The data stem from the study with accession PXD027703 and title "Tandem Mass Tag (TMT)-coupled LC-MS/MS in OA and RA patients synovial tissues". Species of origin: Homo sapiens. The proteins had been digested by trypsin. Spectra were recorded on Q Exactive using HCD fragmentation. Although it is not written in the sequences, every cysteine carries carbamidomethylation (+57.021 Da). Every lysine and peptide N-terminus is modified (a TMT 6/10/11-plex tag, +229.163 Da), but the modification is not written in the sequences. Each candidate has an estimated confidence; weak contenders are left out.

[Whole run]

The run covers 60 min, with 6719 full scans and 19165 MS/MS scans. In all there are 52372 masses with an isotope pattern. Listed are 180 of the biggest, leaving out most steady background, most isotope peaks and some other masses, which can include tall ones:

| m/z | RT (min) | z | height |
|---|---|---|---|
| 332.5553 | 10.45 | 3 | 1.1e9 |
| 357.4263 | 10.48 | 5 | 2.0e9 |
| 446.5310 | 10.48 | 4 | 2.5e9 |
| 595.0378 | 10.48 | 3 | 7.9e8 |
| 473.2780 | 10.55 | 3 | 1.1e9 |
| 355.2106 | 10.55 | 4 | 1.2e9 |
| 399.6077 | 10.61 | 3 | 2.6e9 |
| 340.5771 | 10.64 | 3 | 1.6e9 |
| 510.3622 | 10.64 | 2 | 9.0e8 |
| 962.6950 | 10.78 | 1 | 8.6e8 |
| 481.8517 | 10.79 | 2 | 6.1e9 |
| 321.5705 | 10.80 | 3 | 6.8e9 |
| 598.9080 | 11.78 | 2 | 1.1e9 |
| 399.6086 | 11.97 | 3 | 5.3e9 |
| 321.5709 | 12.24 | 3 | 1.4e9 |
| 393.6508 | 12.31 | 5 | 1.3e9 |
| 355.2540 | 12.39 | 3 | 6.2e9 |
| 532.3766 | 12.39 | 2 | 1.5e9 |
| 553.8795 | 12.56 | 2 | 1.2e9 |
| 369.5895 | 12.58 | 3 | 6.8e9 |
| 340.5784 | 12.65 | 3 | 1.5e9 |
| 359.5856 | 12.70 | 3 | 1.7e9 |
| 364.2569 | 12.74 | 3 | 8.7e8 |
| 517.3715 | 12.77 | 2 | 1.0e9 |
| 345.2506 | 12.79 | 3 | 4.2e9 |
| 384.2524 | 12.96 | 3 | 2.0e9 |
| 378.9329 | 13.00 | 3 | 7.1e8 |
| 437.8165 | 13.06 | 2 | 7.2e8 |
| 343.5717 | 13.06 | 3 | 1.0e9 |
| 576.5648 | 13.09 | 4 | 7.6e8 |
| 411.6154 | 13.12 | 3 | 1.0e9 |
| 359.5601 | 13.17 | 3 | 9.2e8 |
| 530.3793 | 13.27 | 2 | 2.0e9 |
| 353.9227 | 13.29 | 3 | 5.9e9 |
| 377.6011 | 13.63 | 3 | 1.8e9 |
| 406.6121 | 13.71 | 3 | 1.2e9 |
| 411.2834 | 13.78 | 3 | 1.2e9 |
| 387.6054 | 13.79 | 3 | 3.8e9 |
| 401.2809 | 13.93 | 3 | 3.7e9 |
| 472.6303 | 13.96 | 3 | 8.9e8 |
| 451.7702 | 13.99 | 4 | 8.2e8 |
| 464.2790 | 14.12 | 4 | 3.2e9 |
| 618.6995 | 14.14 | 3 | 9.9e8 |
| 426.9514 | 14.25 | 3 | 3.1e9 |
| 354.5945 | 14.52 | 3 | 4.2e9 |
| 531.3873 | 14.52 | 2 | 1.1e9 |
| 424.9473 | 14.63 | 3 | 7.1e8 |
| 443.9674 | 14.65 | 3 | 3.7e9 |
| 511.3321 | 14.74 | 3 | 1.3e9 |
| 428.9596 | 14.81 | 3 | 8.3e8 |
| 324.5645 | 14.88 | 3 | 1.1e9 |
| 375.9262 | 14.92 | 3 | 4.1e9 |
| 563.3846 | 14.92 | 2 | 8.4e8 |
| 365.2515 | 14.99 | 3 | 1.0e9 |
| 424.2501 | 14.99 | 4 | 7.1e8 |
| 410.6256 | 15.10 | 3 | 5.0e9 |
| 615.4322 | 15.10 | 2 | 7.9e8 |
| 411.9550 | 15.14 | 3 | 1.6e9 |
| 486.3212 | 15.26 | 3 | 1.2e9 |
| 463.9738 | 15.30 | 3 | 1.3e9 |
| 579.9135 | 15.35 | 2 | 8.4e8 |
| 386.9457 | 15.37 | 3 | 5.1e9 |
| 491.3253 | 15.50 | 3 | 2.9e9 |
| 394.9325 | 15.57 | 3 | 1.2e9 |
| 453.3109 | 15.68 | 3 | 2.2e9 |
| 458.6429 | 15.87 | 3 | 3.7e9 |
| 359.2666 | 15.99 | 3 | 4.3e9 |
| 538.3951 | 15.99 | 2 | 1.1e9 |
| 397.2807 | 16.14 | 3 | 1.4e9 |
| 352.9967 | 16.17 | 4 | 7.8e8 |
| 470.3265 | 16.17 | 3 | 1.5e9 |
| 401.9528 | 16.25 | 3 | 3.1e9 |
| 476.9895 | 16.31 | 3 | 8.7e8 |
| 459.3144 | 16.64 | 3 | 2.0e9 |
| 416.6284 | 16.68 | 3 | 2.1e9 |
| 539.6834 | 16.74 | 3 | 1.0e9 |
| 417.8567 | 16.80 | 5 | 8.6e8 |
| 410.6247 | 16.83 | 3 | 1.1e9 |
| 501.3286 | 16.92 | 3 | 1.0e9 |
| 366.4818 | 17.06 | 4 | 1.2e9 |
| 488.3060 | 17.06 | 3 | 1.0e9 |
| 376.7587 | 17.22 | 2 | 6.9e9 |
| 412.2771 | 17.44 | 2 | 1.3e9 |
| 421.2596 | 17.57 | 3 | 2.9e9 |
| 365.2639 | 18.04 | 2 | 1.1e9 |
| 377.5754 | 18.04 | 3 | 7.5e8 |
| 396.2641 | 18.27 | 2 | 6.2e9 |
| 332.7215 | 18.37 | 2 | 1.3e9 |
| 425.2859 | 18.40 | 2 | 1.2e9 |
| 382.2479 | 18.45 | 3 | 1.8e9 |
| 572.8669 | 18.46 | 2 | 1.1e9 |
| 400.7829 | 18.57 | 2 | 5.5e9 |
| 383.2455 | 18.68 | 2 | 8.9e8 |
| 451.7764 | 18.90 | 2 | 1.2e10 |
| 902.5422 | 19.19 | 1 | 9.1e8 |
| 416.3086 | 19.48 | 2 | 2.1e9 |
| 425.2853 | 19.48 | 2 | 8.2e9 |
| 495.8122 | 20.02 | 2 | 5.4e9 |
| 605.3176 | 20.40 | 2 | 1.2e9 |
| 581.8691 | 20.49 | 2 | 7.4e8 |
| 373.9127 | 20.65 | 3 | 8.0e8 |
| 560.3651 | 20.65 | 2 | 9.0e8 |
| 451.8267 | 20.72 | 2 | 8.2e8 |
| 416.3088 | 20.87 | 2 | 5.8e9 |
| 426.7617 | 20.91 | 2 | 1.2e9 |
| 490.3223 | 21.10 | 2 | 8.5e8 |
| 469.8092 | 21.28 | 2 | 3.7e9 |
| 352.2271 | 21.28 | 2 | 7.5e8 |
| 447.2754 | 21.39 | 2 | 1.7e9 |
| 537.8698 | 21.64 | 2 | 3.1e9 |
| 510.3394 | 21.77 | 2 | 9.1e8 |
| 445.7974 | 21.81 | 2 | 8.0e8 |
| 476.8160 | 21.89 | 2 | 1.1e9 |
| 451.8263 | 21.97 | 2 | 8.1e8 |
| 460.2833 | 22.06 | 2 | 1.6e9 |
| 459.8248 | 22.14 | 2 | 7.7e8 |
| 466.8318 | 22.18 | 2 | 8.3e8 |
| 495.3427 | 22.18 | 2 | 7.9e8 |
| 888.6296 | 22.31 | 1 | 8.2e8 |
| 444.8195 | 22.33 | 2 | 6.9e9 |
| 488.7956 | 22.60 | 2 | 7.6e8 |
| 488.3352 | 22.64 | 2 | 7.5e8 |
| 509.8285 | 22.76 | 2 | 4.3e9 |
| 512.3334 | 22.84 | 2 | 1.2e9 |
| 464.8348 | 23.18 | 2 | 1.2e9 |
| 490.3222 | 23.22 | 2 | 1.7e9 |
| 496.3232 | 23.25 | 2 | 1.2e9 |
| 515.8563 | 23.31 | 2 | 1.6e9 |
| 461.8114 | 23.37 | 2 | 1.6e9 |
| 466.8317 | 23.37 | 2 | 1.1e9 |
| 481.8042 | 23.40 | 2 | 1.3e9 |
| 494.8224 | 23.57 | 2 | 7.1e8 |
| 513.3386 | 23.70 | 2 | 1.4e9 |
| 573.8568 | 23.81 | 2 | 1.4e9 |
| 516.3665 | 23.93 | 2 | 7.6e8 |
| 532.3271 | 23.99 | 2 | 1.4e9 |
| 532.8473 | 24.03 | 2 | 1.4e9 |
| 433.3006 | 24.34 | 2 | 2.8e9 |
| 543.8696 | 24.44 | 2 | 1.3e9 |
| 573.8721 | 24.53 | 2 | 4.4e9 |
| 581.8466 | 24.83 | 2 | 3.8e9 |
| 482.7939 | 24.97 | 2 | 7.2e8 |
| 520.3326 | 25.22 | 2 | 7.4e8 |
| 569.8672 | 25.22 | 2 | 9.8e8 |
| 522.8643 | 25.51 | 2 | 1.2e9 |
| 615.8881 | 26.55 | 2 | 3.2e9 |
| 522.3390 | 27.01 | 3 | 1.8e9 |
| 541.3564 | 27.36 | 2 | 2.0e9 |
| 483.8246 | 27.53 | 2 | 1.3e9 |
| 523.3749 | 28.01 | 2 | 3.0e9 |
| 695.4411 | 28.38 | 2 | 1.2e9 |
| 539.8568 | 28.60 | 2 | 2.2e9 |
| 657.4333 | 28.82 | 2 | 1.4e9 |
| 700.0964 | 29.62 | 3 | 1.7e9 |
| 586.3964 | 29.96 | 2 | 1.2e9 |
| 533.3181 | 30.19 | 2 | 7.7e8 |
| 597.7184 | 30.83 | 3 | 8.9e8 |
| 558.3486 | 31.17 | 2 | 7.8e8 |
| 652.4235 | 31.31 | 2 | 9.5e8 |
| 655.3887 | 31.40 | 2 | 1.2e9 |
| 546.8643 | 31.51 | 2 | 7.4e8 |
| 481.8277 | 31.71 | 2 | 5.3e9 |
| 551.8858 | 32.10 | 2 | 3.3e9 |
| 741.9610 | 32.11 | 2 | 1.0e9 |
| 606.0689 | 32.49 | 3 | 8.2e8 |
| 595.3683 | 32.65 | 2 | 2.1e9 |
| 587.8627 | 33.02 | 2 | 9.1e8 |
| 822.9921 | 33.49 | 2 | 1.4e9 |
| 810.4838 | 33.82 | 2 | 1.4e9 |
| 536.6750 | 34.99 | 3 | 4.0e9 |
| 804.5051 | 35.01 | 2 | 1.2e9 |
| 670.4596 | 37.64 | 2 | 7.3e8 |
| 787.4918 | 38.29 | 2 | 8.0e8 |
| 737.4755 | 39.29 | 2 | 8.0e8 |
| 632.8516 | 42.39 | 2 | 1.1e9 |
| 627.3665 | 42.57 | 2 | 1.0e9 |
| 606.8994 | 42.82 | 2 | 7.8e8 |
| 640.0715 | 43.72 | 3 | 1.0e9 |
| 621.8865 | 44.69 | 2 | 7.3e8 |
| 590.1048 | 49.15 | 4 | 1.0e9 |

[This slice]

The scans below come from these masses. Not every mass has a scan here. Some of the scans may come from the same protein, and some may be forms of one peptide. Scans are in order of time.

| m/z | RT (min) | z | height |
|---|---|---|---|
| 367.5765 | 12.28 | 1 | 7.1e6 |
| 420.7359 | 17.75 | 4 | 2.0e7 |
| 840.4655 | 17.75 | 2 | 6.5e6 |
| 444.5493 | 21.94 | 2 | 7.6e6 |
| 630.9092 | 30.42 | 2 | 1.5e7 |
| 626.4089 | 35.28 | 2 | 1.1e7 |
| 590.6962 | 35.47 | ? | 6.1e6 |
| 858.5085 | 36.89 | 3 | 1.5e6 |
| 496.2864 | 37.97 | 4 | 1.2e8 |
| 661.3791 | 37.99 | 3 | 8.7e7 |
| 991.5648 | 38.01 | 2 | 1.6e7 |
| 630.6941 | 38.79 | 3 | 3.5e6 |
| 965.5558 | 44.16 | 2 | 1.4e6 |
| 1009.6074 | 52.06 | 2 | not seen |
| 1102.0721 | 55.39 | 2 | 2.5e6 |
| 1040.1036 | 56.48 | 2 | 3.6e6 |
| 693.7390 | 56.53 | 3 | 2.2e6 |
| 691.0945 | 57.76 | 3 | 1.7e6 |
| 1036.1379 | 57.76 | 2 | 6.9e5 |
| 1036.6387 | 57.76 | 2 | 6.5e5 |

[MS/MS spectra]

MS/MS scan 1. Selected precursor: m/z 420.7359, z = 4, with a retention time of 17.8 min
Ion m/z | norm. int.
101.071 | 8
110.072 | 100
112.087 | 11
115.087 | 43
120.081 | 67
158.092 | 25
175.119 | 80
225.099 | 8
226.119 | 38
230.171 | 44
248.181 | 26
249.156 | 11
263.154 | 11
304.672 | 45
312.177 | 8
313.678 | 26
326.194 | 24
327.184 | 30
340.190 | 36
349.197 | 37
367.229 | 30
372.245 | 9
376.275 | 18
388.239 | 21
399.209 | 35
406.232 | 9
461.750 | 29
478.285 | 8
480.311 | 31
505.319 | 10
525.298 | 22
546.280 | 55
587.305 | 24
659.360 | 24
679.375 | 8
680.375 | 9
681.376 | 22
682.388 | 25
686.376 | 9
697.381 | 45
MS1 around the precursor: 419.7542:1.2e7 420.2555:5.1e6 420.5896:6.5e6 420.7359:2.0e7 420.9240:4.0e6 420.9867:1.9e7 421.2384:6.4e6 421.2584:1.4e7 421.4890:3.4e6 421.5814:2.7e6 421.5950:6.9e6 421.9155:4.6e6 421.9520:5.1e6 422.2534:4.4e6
Assignments: 175.119 [y1+], 312.177 [y2+], 399.209 [y3+], 546.280 [y4+], 659.360 [y5+], 388.239 [b2+], 525.298 [b3+], 263.154 [b3++], 313.678 [b4++], 697.381 [b5+], 349.197 [b5++], 461.750 [b7++], 158.092 [y1-NH3+], 304.672 [b4-H2O++], 679.375 [b5-H2O+], 340.190 [b5-H2O++], 225.099 [SH internal], 226.119 [PQ internal], 101.071 [immonium Q], 110.072 [immonium H], 112.087 [immonium R-NH3], 120.081 [immonium F], 230.171 [cleaved tag]
Putative peptide: ASHTAPQVLFSHR - 0.99
From: Actin-related protein 2/3 complex subunit 2 (ARPC2, O15144)

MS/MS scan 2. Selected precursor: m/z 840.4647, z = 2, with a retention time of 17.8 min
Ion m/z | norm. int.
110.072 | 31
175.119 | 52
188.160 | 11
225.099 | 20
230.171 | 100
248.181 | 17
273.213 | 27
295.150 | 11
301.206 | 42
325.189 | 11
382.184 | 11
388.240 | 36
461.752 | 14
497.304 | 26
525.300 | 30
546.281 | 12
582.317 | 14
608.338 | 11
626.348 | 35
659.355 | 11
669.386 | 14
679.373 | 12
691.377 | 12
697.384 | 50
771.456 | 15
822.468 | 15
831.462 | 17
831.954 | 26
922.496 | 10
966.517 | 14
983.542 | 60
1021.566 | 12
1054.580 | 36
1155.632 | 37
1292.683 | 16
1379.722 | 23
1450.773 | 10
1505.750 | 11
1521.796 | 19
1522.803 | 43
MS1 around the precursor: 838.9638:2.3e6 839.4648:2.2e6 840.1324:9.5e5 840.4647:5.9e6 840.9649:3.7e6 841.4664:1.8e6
Same neutral mass as scan 1, in a different charge state and at about the same time. The peaks in common include that scan's b2+, b3+, b5+, b7++, y1+ and y4+.
Assignments: 175.119 [y1+], 546.281 [y4+], 983.542 [y8+], 1054.580 [y9+], 1155.632 [y10+], 1292.683 [y11+], 1379.722 [y12+], 301.206 [b1+], 388.240 [b2+], 525.300 [b3+], 626.348 [b4+], 697.384 [b5+], 922.496 [b7+], 461.752 [b7++], 1021.566 [b8+], 295.150 [y2-NH3+], 382.184 [y3-NH3+], 966.517 [y8-NH3+], 608.338 [b4-H2O+], 679.373 [b5-H2O+], 273.213 [a1+], 497.304 [a3+], 669.386 [a5+], 831.462 [precursor-H2O++], 831.954 [precursor-NH3++], 225.099 [SH internal], 325.189 [PQV internal], 110.072 [immonium H], 230.171 [cleaved tag]
Putative peptide: ASHTAPQVLFSHR - 0.99
From: Actin-related protein 2/3 complex subunit 2 (ARPC2, O15144)

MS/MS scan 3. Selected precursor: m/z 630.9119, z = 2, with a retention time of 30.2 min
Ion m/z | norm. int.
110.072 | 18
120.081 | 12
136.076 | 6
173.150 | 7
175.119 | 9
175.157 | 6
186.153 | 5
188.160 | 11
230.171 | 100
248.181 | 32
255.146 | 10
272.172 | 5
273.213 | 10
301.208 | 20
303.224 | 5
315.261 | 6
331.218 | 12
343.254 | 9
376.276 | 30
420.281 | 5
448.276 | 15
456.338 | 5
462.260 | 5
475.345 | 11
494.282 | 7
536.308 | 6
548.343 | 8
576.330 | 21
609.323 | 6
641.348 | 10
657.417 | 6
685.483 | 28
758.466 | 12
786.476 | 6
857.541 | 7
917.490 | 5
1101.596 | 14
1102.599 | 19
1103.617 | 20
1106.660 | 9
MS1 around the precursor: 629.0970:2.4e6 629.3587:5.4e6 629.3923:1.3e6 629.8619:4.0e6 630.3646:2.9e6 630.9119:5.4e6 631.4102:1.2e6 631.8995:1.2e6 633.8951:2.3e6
Assignments: 376.276 [y1+], 475.345 [y2+], 685.483 [y4+], 301.208 [b1+], 448.276 [b2+], 576.330 [b3+], 786.476 [b5+], 273.213 [a1+], 420.281 [a2+], 548.343 [a3+], 120.081 [immonium F], 230.171 [cleaved tag]
Putative peptide: AFQPLVK - 0.99
From: Deoxyribonuclease-2-alpha (DNASE2, O00115)

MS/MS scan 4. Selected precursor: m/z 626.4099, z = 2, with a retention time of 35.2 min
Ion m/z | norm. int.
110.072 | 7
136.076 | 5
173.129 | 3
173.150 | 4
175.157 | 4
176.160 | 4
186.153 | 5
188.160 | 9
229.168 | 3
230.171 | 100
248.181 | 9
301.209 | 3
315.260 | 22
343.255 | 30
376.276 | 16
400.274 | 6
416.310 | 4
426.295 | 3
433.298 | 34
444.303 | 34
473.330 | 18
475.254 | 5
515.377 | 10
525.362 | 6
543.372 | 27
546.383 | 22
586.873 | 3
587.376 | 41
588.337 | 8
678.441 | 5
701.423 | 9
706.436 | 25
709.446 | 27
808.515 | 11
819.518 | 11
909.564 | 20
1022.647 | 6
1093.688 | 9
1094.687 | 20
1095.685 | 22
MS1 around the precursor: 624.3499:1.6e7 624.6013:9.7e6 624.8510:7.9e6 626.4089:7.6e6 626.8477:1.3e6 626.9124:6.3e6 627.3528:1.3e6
Assignments: 376.276 [y1+], 433.298 [y2+], 546.383 [y3+], 709.446 [y4+], 808.515 [y5+], 909.564 [y6+], 343.255 [b1+], 444.303 [b2+], 543.372 [b3+], 706.436 [b4+], 819.518 [b5+], 426.295 [b2-H2O+], 525.362 [b3-H2O+], 315.260 [a1+], 416.310 [a2+], 515.377 [a3+], 678.441 [a4+], 136.076 [immonium Y], 230.171 [cleaved tag]
Putative peptide: LTVYLGK - 0.99
From: Beta-arrestin-1 (ARRB1, P49407) (or a close relative)

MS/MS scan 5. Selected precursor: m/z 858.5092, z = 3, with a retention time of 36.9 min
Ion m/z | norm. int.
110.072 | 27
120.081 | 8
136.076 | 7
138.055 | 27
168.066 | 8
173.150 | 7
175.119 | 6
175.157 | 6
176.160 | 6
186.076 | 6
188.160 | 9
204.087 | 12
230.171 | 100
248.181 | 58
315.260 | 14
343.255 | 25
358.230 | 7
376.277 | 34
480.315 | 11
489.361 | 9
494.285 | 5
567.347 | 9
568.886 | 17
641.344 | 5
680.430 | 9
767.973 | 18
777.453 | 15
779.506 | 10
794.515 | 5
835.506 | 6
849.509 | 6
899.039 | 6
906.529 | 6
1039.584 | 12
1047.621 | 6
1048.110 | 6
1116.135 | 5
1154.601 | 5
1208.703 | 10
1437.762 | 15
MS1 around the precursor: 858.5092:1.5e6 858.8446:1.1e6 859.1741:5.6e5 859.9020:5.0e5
Assignments: 376.277 [y1+], 489.361 [y2+], 777.453 [y4+], 1039.584 [y6+], 1154.601 [y7+], 1437.762 [y10+], 1116.135 [y15++], 343.255 [b1+], 480.315 [b2+], 567.347 [b3+], 680.430 [b4+], 779.506 [b5+], 568.886 [b6++], 767.973 [b10++], 849.509 [b11++], 899.039 [b12++], 315.260 [a1+], 110.072 [immonium H], 136.076 [immonium Y], 230.171 [cleaved tag]
Putative peptide: LHSLVKPSVDYVCQLK - 0.99
From: Glutathione S-transferase LANCL1 (LANCL1, O43813)

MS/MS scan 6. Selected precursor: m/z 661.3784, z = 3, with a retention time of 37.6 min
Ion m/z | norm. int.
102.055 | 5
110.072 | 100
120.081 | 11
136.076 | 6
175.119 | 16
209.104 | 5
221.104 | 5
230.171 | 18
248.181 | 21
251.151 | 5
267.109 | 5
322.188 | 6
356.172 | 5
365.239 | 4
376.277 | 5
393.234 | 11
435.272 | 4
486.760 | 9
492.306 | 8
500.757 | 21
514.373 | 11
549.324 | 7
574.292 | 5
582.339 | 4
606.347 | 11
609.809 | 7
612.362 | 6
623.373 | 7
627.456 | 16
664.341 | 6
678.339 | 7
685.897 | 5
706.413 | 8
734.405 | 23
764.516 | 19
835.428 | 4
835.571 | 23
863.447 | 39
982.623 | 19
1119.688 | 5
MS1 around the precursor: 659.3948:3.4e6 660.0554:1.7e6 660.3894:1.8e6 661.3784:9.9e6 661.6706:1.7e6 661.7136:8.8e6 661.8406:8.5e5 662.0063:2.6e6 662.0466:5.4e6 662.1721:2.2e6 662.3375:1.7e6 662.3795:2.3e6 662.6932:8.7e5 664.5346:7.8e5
Assignments: 175.119 [y1+], 514.373 [y4+], 627.456 [y5+], 764.516 [y6+], 982.623 [y8+], 1119.688 [y9+], 393.234 [b1+], 492.306 [b2+], 549.324 [b3+], 606.347 [b4+], 734.405 [b5+], 863.447 [b6+], 500.757 [b7++], 574.292 [b8++], 609.809 [b9++], 678.339 [b10++], 365.239 [a1+], 706.413 [a5+], 209.104 [AH internal], 251.151 [HL internal], 267.109 [EH internal], 322.188 [AHL internal], 356.172 [HFA internal], 435.272 [AHLL internal], 102.055 [immonium E], 110.072 [immonium H], 120.081 [immonium F], 136.076 [immonium Y], 230.171 [cleaved tag]
Putative peptide: YVGGQEHFAHLLILR - 0.99
From: Alpha-1-acid glycoprotein 1 (ORM1, P02763)

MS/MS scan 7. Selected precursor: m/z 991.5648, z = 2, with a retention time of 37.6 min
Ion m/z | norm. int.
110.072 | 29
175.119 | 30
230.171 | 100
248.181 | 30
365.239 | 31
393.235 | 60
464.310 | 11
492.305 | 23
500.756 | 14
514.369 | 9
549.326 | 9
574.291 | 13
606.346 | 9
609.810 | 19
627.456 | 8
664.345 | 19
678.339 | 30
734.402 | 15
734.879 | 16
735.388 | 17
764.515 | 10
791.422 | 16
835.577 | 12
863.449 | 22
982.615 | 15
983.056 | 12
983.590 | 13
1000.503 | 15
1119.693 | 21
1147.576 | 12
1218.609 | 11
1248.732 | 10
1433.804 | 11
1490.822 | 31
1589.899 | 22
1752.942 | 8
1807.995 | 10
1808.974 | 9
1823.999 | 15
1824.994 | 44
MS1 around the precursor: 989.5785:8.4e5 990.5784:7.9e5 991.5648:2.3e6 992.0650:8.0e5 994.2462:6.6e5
The same neutral mass as scan 6, at another charge and at about the same time. Shared peaks include that scan's b9++, b10++, y1+, y4+, y5+, y6+, y8+ and y9+.
Assignments: 175.119 [y1+], 514.369 [y4+], 627.456 [y5+], 764.515 [y6+], 982.615 [y8+], 1119.693 [y9+], 1248.732 [y10+], 1433.804 [y12+], 1490.822 [y13+], 1589.899 [y14+], 393.235 [b1+], 492.305 [b2+], 549.326 [b3+], 606.346 [b4+], 734.402 [b5+], 863.449 [b6+], 1000.503 [b7+], 500.756 [b7++], 1147.576 [b8+], 574.291 [b8++], 1218.609 [b9+], 609.810 [b9++], 678.339 [b10++], 734.879 [b11++], 791.422 [b12++], 1807.995 [b14+], 365.239 [a1+], 464.310 [a2+], 983.056 [precursor-NH3++], 110.072 [immonium H], 230.171 [cleaved tag]
Putative peptide: YVGGQEHFAHLLILR - 0.99
From: Alpha-1-acid glycoprotein 1 (ORM1, P02763)

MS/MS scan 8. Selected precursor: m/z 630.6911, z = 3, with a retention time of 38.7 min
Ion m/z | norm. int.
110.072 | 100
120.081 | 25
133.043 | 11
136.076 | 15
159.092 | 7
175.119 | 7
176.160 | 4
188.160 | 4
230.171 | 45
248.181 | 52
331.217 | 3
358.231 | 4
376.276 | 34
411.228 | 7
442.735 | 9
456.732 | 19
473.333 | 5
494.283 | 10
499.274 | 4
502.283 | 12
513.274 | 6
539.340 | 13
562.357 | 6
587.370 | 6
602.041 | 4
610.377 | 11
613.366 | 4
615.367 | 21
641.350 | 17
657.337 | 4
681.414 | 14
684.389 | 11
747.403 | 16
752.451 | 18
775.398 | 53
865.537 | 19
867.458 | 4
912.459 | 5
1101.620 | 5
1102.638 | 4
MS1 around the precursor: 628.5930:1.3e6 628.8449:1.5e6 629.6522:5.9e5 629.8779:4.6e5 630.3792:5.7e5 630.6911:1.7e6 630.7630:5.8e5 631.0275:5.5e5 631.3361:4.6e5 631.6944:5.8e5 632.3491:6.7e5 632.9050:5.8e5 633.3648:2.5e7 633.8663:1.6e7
Assignments: 376.276 [y1+], 539.340 [y2+], 610.377 [y3+], 681.414 [y4+], 752.451 [y5+], 865.537 [y6+], 358.231 [b2+], 502.283 [b4+], 615.367 [b5+], 775.398 [b6+], 912.459 [b7+], 456.732 [b7++], 513.274 [b8++], 587.370 [a5+], 747.403 [a6+], 110.072 [immonium H], 133.043 [immonium C(cam)], 136.076 [immonium Y], 230.171 [cleaved tag]
Putative peptide: AGGSLCHILAAAYK - 0.90
From: SWI/SNF complex subunit SMARCC2 (SMARCC2, Q8TAQ2)

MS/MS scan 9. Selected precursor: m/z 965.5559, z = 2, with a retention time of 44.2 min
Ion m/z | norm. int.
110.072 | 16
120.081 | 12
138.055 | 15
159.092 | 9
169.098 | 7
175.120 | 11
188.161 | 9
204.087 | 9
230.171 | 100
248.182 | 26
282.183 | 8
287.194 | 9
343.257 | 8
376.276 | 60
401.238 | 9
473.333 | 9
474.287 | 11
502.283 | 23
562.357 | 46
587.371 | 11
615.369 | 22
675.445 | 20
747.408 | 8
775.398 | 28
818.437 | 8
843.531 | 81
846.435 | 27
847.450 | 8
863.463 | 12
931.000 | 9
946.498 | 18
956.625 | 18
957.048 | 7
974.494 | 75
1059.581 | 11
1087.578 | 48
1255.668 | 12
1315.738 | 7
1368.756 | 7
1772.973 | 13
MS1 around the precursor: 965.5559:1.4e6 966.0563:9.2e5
Assignments: 376.276 [y1+], 562.357 [y2+], 675.445 [y3+], 843.531 [y5+], 1315.738 [y9+], 287.194 [b1+], 401.238 [b3+], 502.283 [b4+], 615.369 [b5+], 775.398 [b6+], 846.435 [b7+], 974.494 [b8+], 1087.578 [b9+], 1255.668 [b11+], 1368.756 [b12+], 474.287 [a4+], 587.371 [a5+], 747.408 [a6+], 818.437 [a7+], 946.498 [a8+], 1059.581 [a9+], 957.048 [precursor-NH3++], 169.098 [PA internal], 282.183 [LPA internal], 159.092 [immonium W], 230.171 [cleaved tag]
Putative peptide: GGGTLCAQLPALWK - 0.99
From: Deoxyribonuclease-2-alpha (DNASE2, O00115)

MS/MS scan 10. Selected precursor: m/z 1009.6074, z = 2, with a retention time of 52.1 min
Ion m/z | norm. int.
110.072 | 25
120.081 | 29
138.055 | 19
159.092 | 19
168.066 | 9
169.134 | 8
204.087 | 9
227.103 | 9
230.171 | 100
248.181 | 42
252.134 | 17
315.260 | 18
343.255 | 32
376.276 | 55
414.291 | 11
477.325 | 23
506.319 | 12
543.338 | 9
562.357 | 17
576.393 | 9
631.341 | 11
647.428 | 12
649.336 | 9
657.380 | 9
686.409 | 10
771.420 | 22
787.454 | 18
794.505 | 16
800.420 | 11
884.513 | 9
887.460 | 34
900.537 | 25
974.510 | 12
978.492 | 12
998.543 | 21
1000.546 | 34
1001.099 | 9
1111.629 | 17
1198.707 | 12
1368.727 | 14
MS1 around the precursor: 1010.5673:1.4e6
Assignments: 376.276 [y1+], 477.325 [y2+], 576.393 [y3+], 647.428 [y4+], 794.505 [y5+], 343.255 [b1+], 414.291 [b2+], 543.338 [b3+], 657.380 [b4+], 771.420 [b5+], 884.513 [b6+], 998.543 [b7+], 1111.629 [b8+], 315.260 [a1+], 1001.099 [precursor-NH3++], 120.081 [immonium F], 230.171 [cleaved tag]
Putative peptide: LAENNINLIFAVTK - 0.99
From: Integrin beta-5 (ITGB5, P18084)

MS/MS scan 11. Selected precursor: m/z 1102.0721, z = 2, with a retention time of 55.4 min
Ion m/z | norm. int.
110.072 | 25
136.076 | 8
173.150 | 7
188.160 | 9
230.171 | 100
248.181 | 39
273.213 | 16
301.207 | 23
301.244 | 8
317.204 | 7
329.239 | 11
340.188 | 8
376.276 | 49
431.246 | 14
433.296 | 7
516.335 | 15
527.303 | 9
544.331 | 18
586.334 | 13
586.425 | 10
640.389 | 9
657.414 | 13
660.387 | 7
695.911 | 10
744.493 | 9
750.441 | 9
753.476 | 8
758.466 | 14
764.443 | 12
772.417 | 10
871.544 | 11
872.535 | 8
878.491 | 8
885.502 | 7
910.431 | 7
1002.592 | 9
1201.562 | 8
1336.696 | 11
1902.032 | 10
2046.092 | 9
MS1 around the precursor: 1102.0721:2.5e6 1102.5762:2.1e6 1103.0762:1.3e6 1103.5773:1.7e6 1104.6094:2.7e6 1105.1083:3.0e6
Assignments: 376.276 [y1+], 910.431 [y5+], 1201.562 [y7+], 317.204 [b1+], 431.246 [b2+], 544.331 [b3+], 657.414 [b4+], 758.466 [b5+], 871.544 [b6+], 1002.592 [b7+], 527.303 [b3-NH3+], 640.389 [b4-NH3+], 516.335 [a3+], 136.076 [immonium Y], 230.171 [cleaved tag]
Putative peptide: SNILTLMYQCMQDK - 0.99
From: Transportin-1 (TNPO1, Q92973)

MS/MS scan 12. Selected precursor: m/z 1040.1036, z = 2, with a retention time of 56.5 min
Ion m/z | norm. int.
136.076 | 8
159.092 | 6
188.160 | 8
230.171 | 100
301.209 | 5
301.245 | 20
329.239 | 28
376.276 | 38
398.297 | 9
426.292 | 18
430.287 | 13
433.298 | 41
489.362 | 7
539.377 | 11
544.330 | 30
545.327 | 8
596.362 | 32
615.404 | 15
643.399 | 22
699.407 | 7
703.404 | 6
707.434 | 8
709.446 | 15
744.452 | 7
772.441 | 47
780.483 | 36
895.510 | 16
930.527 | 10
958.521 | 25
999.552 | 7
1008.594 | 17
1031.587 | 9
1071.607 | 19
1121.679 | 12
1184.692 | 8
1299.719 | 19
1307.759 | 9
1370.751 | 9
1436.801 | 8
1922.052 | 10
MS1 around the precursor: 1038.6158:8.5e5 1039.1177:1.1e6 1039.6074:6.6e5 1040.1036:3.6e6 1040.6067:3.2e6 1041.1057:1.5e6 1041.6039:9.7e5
Assignments: 376.276 [y1+], 433.298 [y2+], 596.362 [y3+], 709.446 [y4+], 780.483 [y5+], 895.510 [y6+], 1008.594 [y7+], 1121.679 [y8+], 1307.759 [y9+], 1436.801 [y10+], 329.239 [b1+], 430.287 [b2+], 544.330 [b3+], 643.399 [b4+], 772.441 [b5+], 958.521 [b6+], 1071.607 [b7+], 1184.692 [b8+], 1299.719 [b9+], 1370.751 [b10+], 301.245 [a1+], 615.404 [a4+], 744.452 [a5+], 930.527 [a6+], 1031.587 [precursor-NH3++], 136.076 [immonium Y], 159.092 [immonium W], 230.171 [cleaved tag]
Putative peptide: VTNVEWLLDALYGK - 0.99
From: Apoptosis-associated speck-like protein containing a CARD (PYCARD, Q9ULZ3)

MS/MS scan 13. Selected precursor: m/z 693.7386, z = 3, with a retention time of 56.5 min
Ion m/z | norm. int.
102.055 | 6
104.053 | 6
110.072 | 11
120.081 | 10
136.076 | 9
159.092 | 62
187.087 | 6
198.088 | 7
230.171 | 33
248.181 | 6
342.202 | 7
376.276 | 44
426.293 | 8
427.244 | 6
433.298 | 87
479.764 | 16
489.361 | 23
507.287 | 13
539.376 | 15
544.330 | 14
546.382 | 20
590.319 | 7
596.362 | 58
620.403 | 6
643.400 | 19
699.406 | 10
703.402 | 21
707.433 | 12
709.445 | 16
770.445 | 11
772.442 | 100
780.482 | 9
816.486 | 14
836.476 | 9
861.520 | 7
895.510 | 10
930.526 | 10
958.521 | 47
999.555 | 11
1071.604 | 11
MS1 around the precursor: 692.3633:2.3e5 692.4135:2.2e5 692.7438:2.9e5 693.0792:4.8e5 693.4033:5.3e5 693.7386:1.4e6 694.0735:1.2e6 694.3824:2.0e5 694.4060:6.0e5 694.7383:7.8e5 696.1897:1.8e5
The same neutral mass as scan 12, in a different charge state and at about the same time. Shared peaks include that scan's b6+, b7+, y1+, y2+, y3+, y4+, y5+ and y6+.
Assignments: 376.276 [y1+], 433.298 [y2+], 596.362 [y3+], 709.445 [y4+], 780.482 [y5+], 895.510 [y6+], 544.330 [b3+], 643.400 [b4+], 772.442 [b5+], 958.521 [b6+], 1071.604 [b7+], 930.526 [a6+], 342.202 [LLD internal], 102.055 [immonium E], 136.076 [immonium Y], 159.092 [immonium W], 230.171 [cleaved tag]
Putative peptide: VTNVEWLLDALYGK - 0.99
From: Apoptosis-associated speck-like protein containing a CARD (PYCARD, Q9ULZ3)

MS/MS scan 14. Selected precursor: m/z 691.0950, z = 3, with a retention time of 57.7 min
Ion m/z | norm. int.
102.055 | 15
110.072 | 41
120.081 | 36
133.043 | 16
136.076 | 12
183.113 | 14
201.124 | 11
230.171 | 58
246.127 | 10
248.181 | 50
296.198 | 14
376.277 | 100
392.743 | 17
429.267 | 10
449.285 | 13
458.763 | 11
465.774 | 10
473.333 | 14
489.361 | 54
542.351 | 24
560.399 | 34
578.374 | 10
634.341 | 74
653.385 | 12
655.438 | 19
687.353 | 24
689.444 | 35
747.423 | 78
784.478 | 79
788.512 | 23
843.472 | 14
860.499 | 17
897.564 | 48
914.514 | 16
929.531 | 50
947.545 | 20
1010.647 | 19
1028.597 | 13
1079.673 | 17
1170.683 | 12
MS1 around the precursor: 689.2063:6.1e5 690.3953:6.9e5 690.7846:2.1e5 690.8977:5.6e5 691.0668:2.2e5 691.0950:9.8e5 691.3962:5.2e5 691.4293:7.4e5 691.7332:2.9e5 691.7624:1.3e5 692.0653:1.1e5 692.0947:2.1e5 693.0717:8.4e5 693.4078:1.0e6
Assignments: 376.277 [y1+], 489.361 [y2+], 560.399 [y3+], 689.444 [y4+], 788.512 [y5+], 429.267 [b2+], 542.351 [b3+], 655.438 [b4+], 784.478 [b5+], 897.564 [b6+], 1010.647 [b7+], 1170.683 [b8+], 102.055 [immonium E], 133.043 [immonium C(cam)], 230.171 [cleaved tag]
Putative peptide: AQIIELLCIVEALK - 0.99
From: CD2-associated protein (CD2AP, Q9Y5K6)

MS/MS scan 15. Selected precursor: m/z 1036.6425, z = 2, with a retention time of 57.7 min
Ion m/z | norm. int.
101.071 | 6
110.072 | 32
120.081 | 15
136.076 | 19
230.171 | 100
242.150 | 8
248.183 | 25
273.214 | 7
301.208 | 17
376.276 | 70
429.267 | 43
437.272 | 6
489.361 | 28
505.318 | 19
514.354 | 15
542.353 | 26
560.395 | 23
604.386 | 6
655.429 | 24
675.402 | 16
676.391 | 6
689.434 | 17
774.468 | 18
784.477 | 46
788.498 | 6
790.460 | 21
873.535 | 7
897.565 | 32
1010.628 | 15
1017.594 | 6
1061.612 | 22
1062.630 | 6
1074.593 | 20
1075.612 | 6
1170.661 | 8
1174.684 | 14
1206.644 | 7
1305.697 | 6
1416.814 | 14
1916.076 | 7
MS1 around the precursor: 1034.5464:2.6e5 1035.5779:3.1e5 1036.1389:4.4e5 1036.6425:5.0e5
Assignments: 376.276 [y1+], 489.361 [y2+], 560.395 [y3+], 689.434 [y4+], 788.498 [y5+], 1061.612 [y7+], 1174.684 [y8+], 1416.814 [y10+], 301.208 [b1+], 429.267 [b2+], 542.353 [b3+], 655.429 [b4+], 784.477 [b5+], 897.565 [b6+], 1010.628 [b7+], 1170.661 [b8+], 273.214 [a1+], 514.354 [a3+], 242.150 [QI internal], 101.071 [immonium Q], 230.171 [cleaved tag]
Putative peptide: AQIIELLCIVEALK at M+1 - 0.99
From: CD2-associated protein (CD2AP, Q9Y5K6)

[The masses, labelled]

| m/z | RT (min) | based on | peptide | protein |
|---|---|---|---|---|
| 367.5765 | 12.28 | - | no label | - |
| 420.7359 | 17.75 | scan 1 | ASHTAPQVLFSHR | ARPC2 |
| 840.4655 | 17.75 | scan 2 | ASHTAPQVLFSHR | ARPC2 |
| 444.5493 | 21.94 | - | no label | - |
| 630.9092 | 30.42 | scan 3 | AFQPLVK | DNASE2 |
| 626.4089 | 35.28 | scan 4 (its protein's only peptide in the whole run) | LTVYLGK | ARRB1 (or a close relative) (rests on one peptide) |
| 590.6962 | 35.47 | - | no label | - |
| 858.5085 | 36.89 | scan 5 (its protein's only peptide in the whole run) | LHSLVKPSVDYVCQLK | LANCL1 (rests on one peptide) |
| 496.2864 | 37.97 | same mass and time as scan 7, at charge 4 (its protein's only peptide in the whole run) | YVGGQEHFAHLLILR | ORM1 (rests on one peptide) |
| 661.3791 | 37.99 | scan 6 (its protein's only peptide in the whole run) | YVGGQEHFAHLLILR | ORM1 (rests on one peptide) |
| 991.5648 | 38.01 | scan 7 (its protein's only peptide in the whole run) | YVGGQEHFAHLLILR | ORM1 (rests on one peptide) |
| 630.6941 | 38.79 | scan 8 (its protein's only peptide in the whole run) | AGGSLCHILAAAYK | SMARCC2 (rests on one peptide) |
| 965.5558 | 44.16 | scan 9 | GGGTLCAQLPALWK | DNASE2 |
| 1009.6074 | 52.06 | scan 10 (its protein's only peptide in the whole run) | LAENNINLIFAVTK | ITGB5 (rests on one peptide) |
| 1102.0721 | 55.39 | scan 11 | SNILTLMYQCMQDK | TNPO1 |
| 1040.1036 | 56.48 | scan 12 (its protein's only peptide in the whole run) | VTNVEWLLDALYGK | PYCARD (rests on one peptide) |
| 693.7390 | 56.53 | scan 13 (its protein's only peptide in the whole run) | VTNVEWLLDALYGK | PYCARD (rests on one peptide) |
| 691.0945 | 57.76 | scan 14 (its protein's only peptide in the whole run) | AQIIELLCIVEALK | CD2AP (rests on one peptide) |
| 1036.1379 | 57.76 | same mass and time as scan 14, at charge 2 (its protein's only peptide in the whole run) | AQIIELLCIVEALK | CD2AP (rests on one peptide) |
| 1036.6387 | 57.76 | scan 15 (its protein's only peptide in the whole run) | AQIIELLCIVEALK at M+1 | CD2AP (rests on one peptide) |

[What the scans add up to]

- Scans 3 and 9: 2 peptides of Deoxyribonuclease-2-alpha (DNASE2, O00115). These scans cover residues 322-342 of its 360 residues.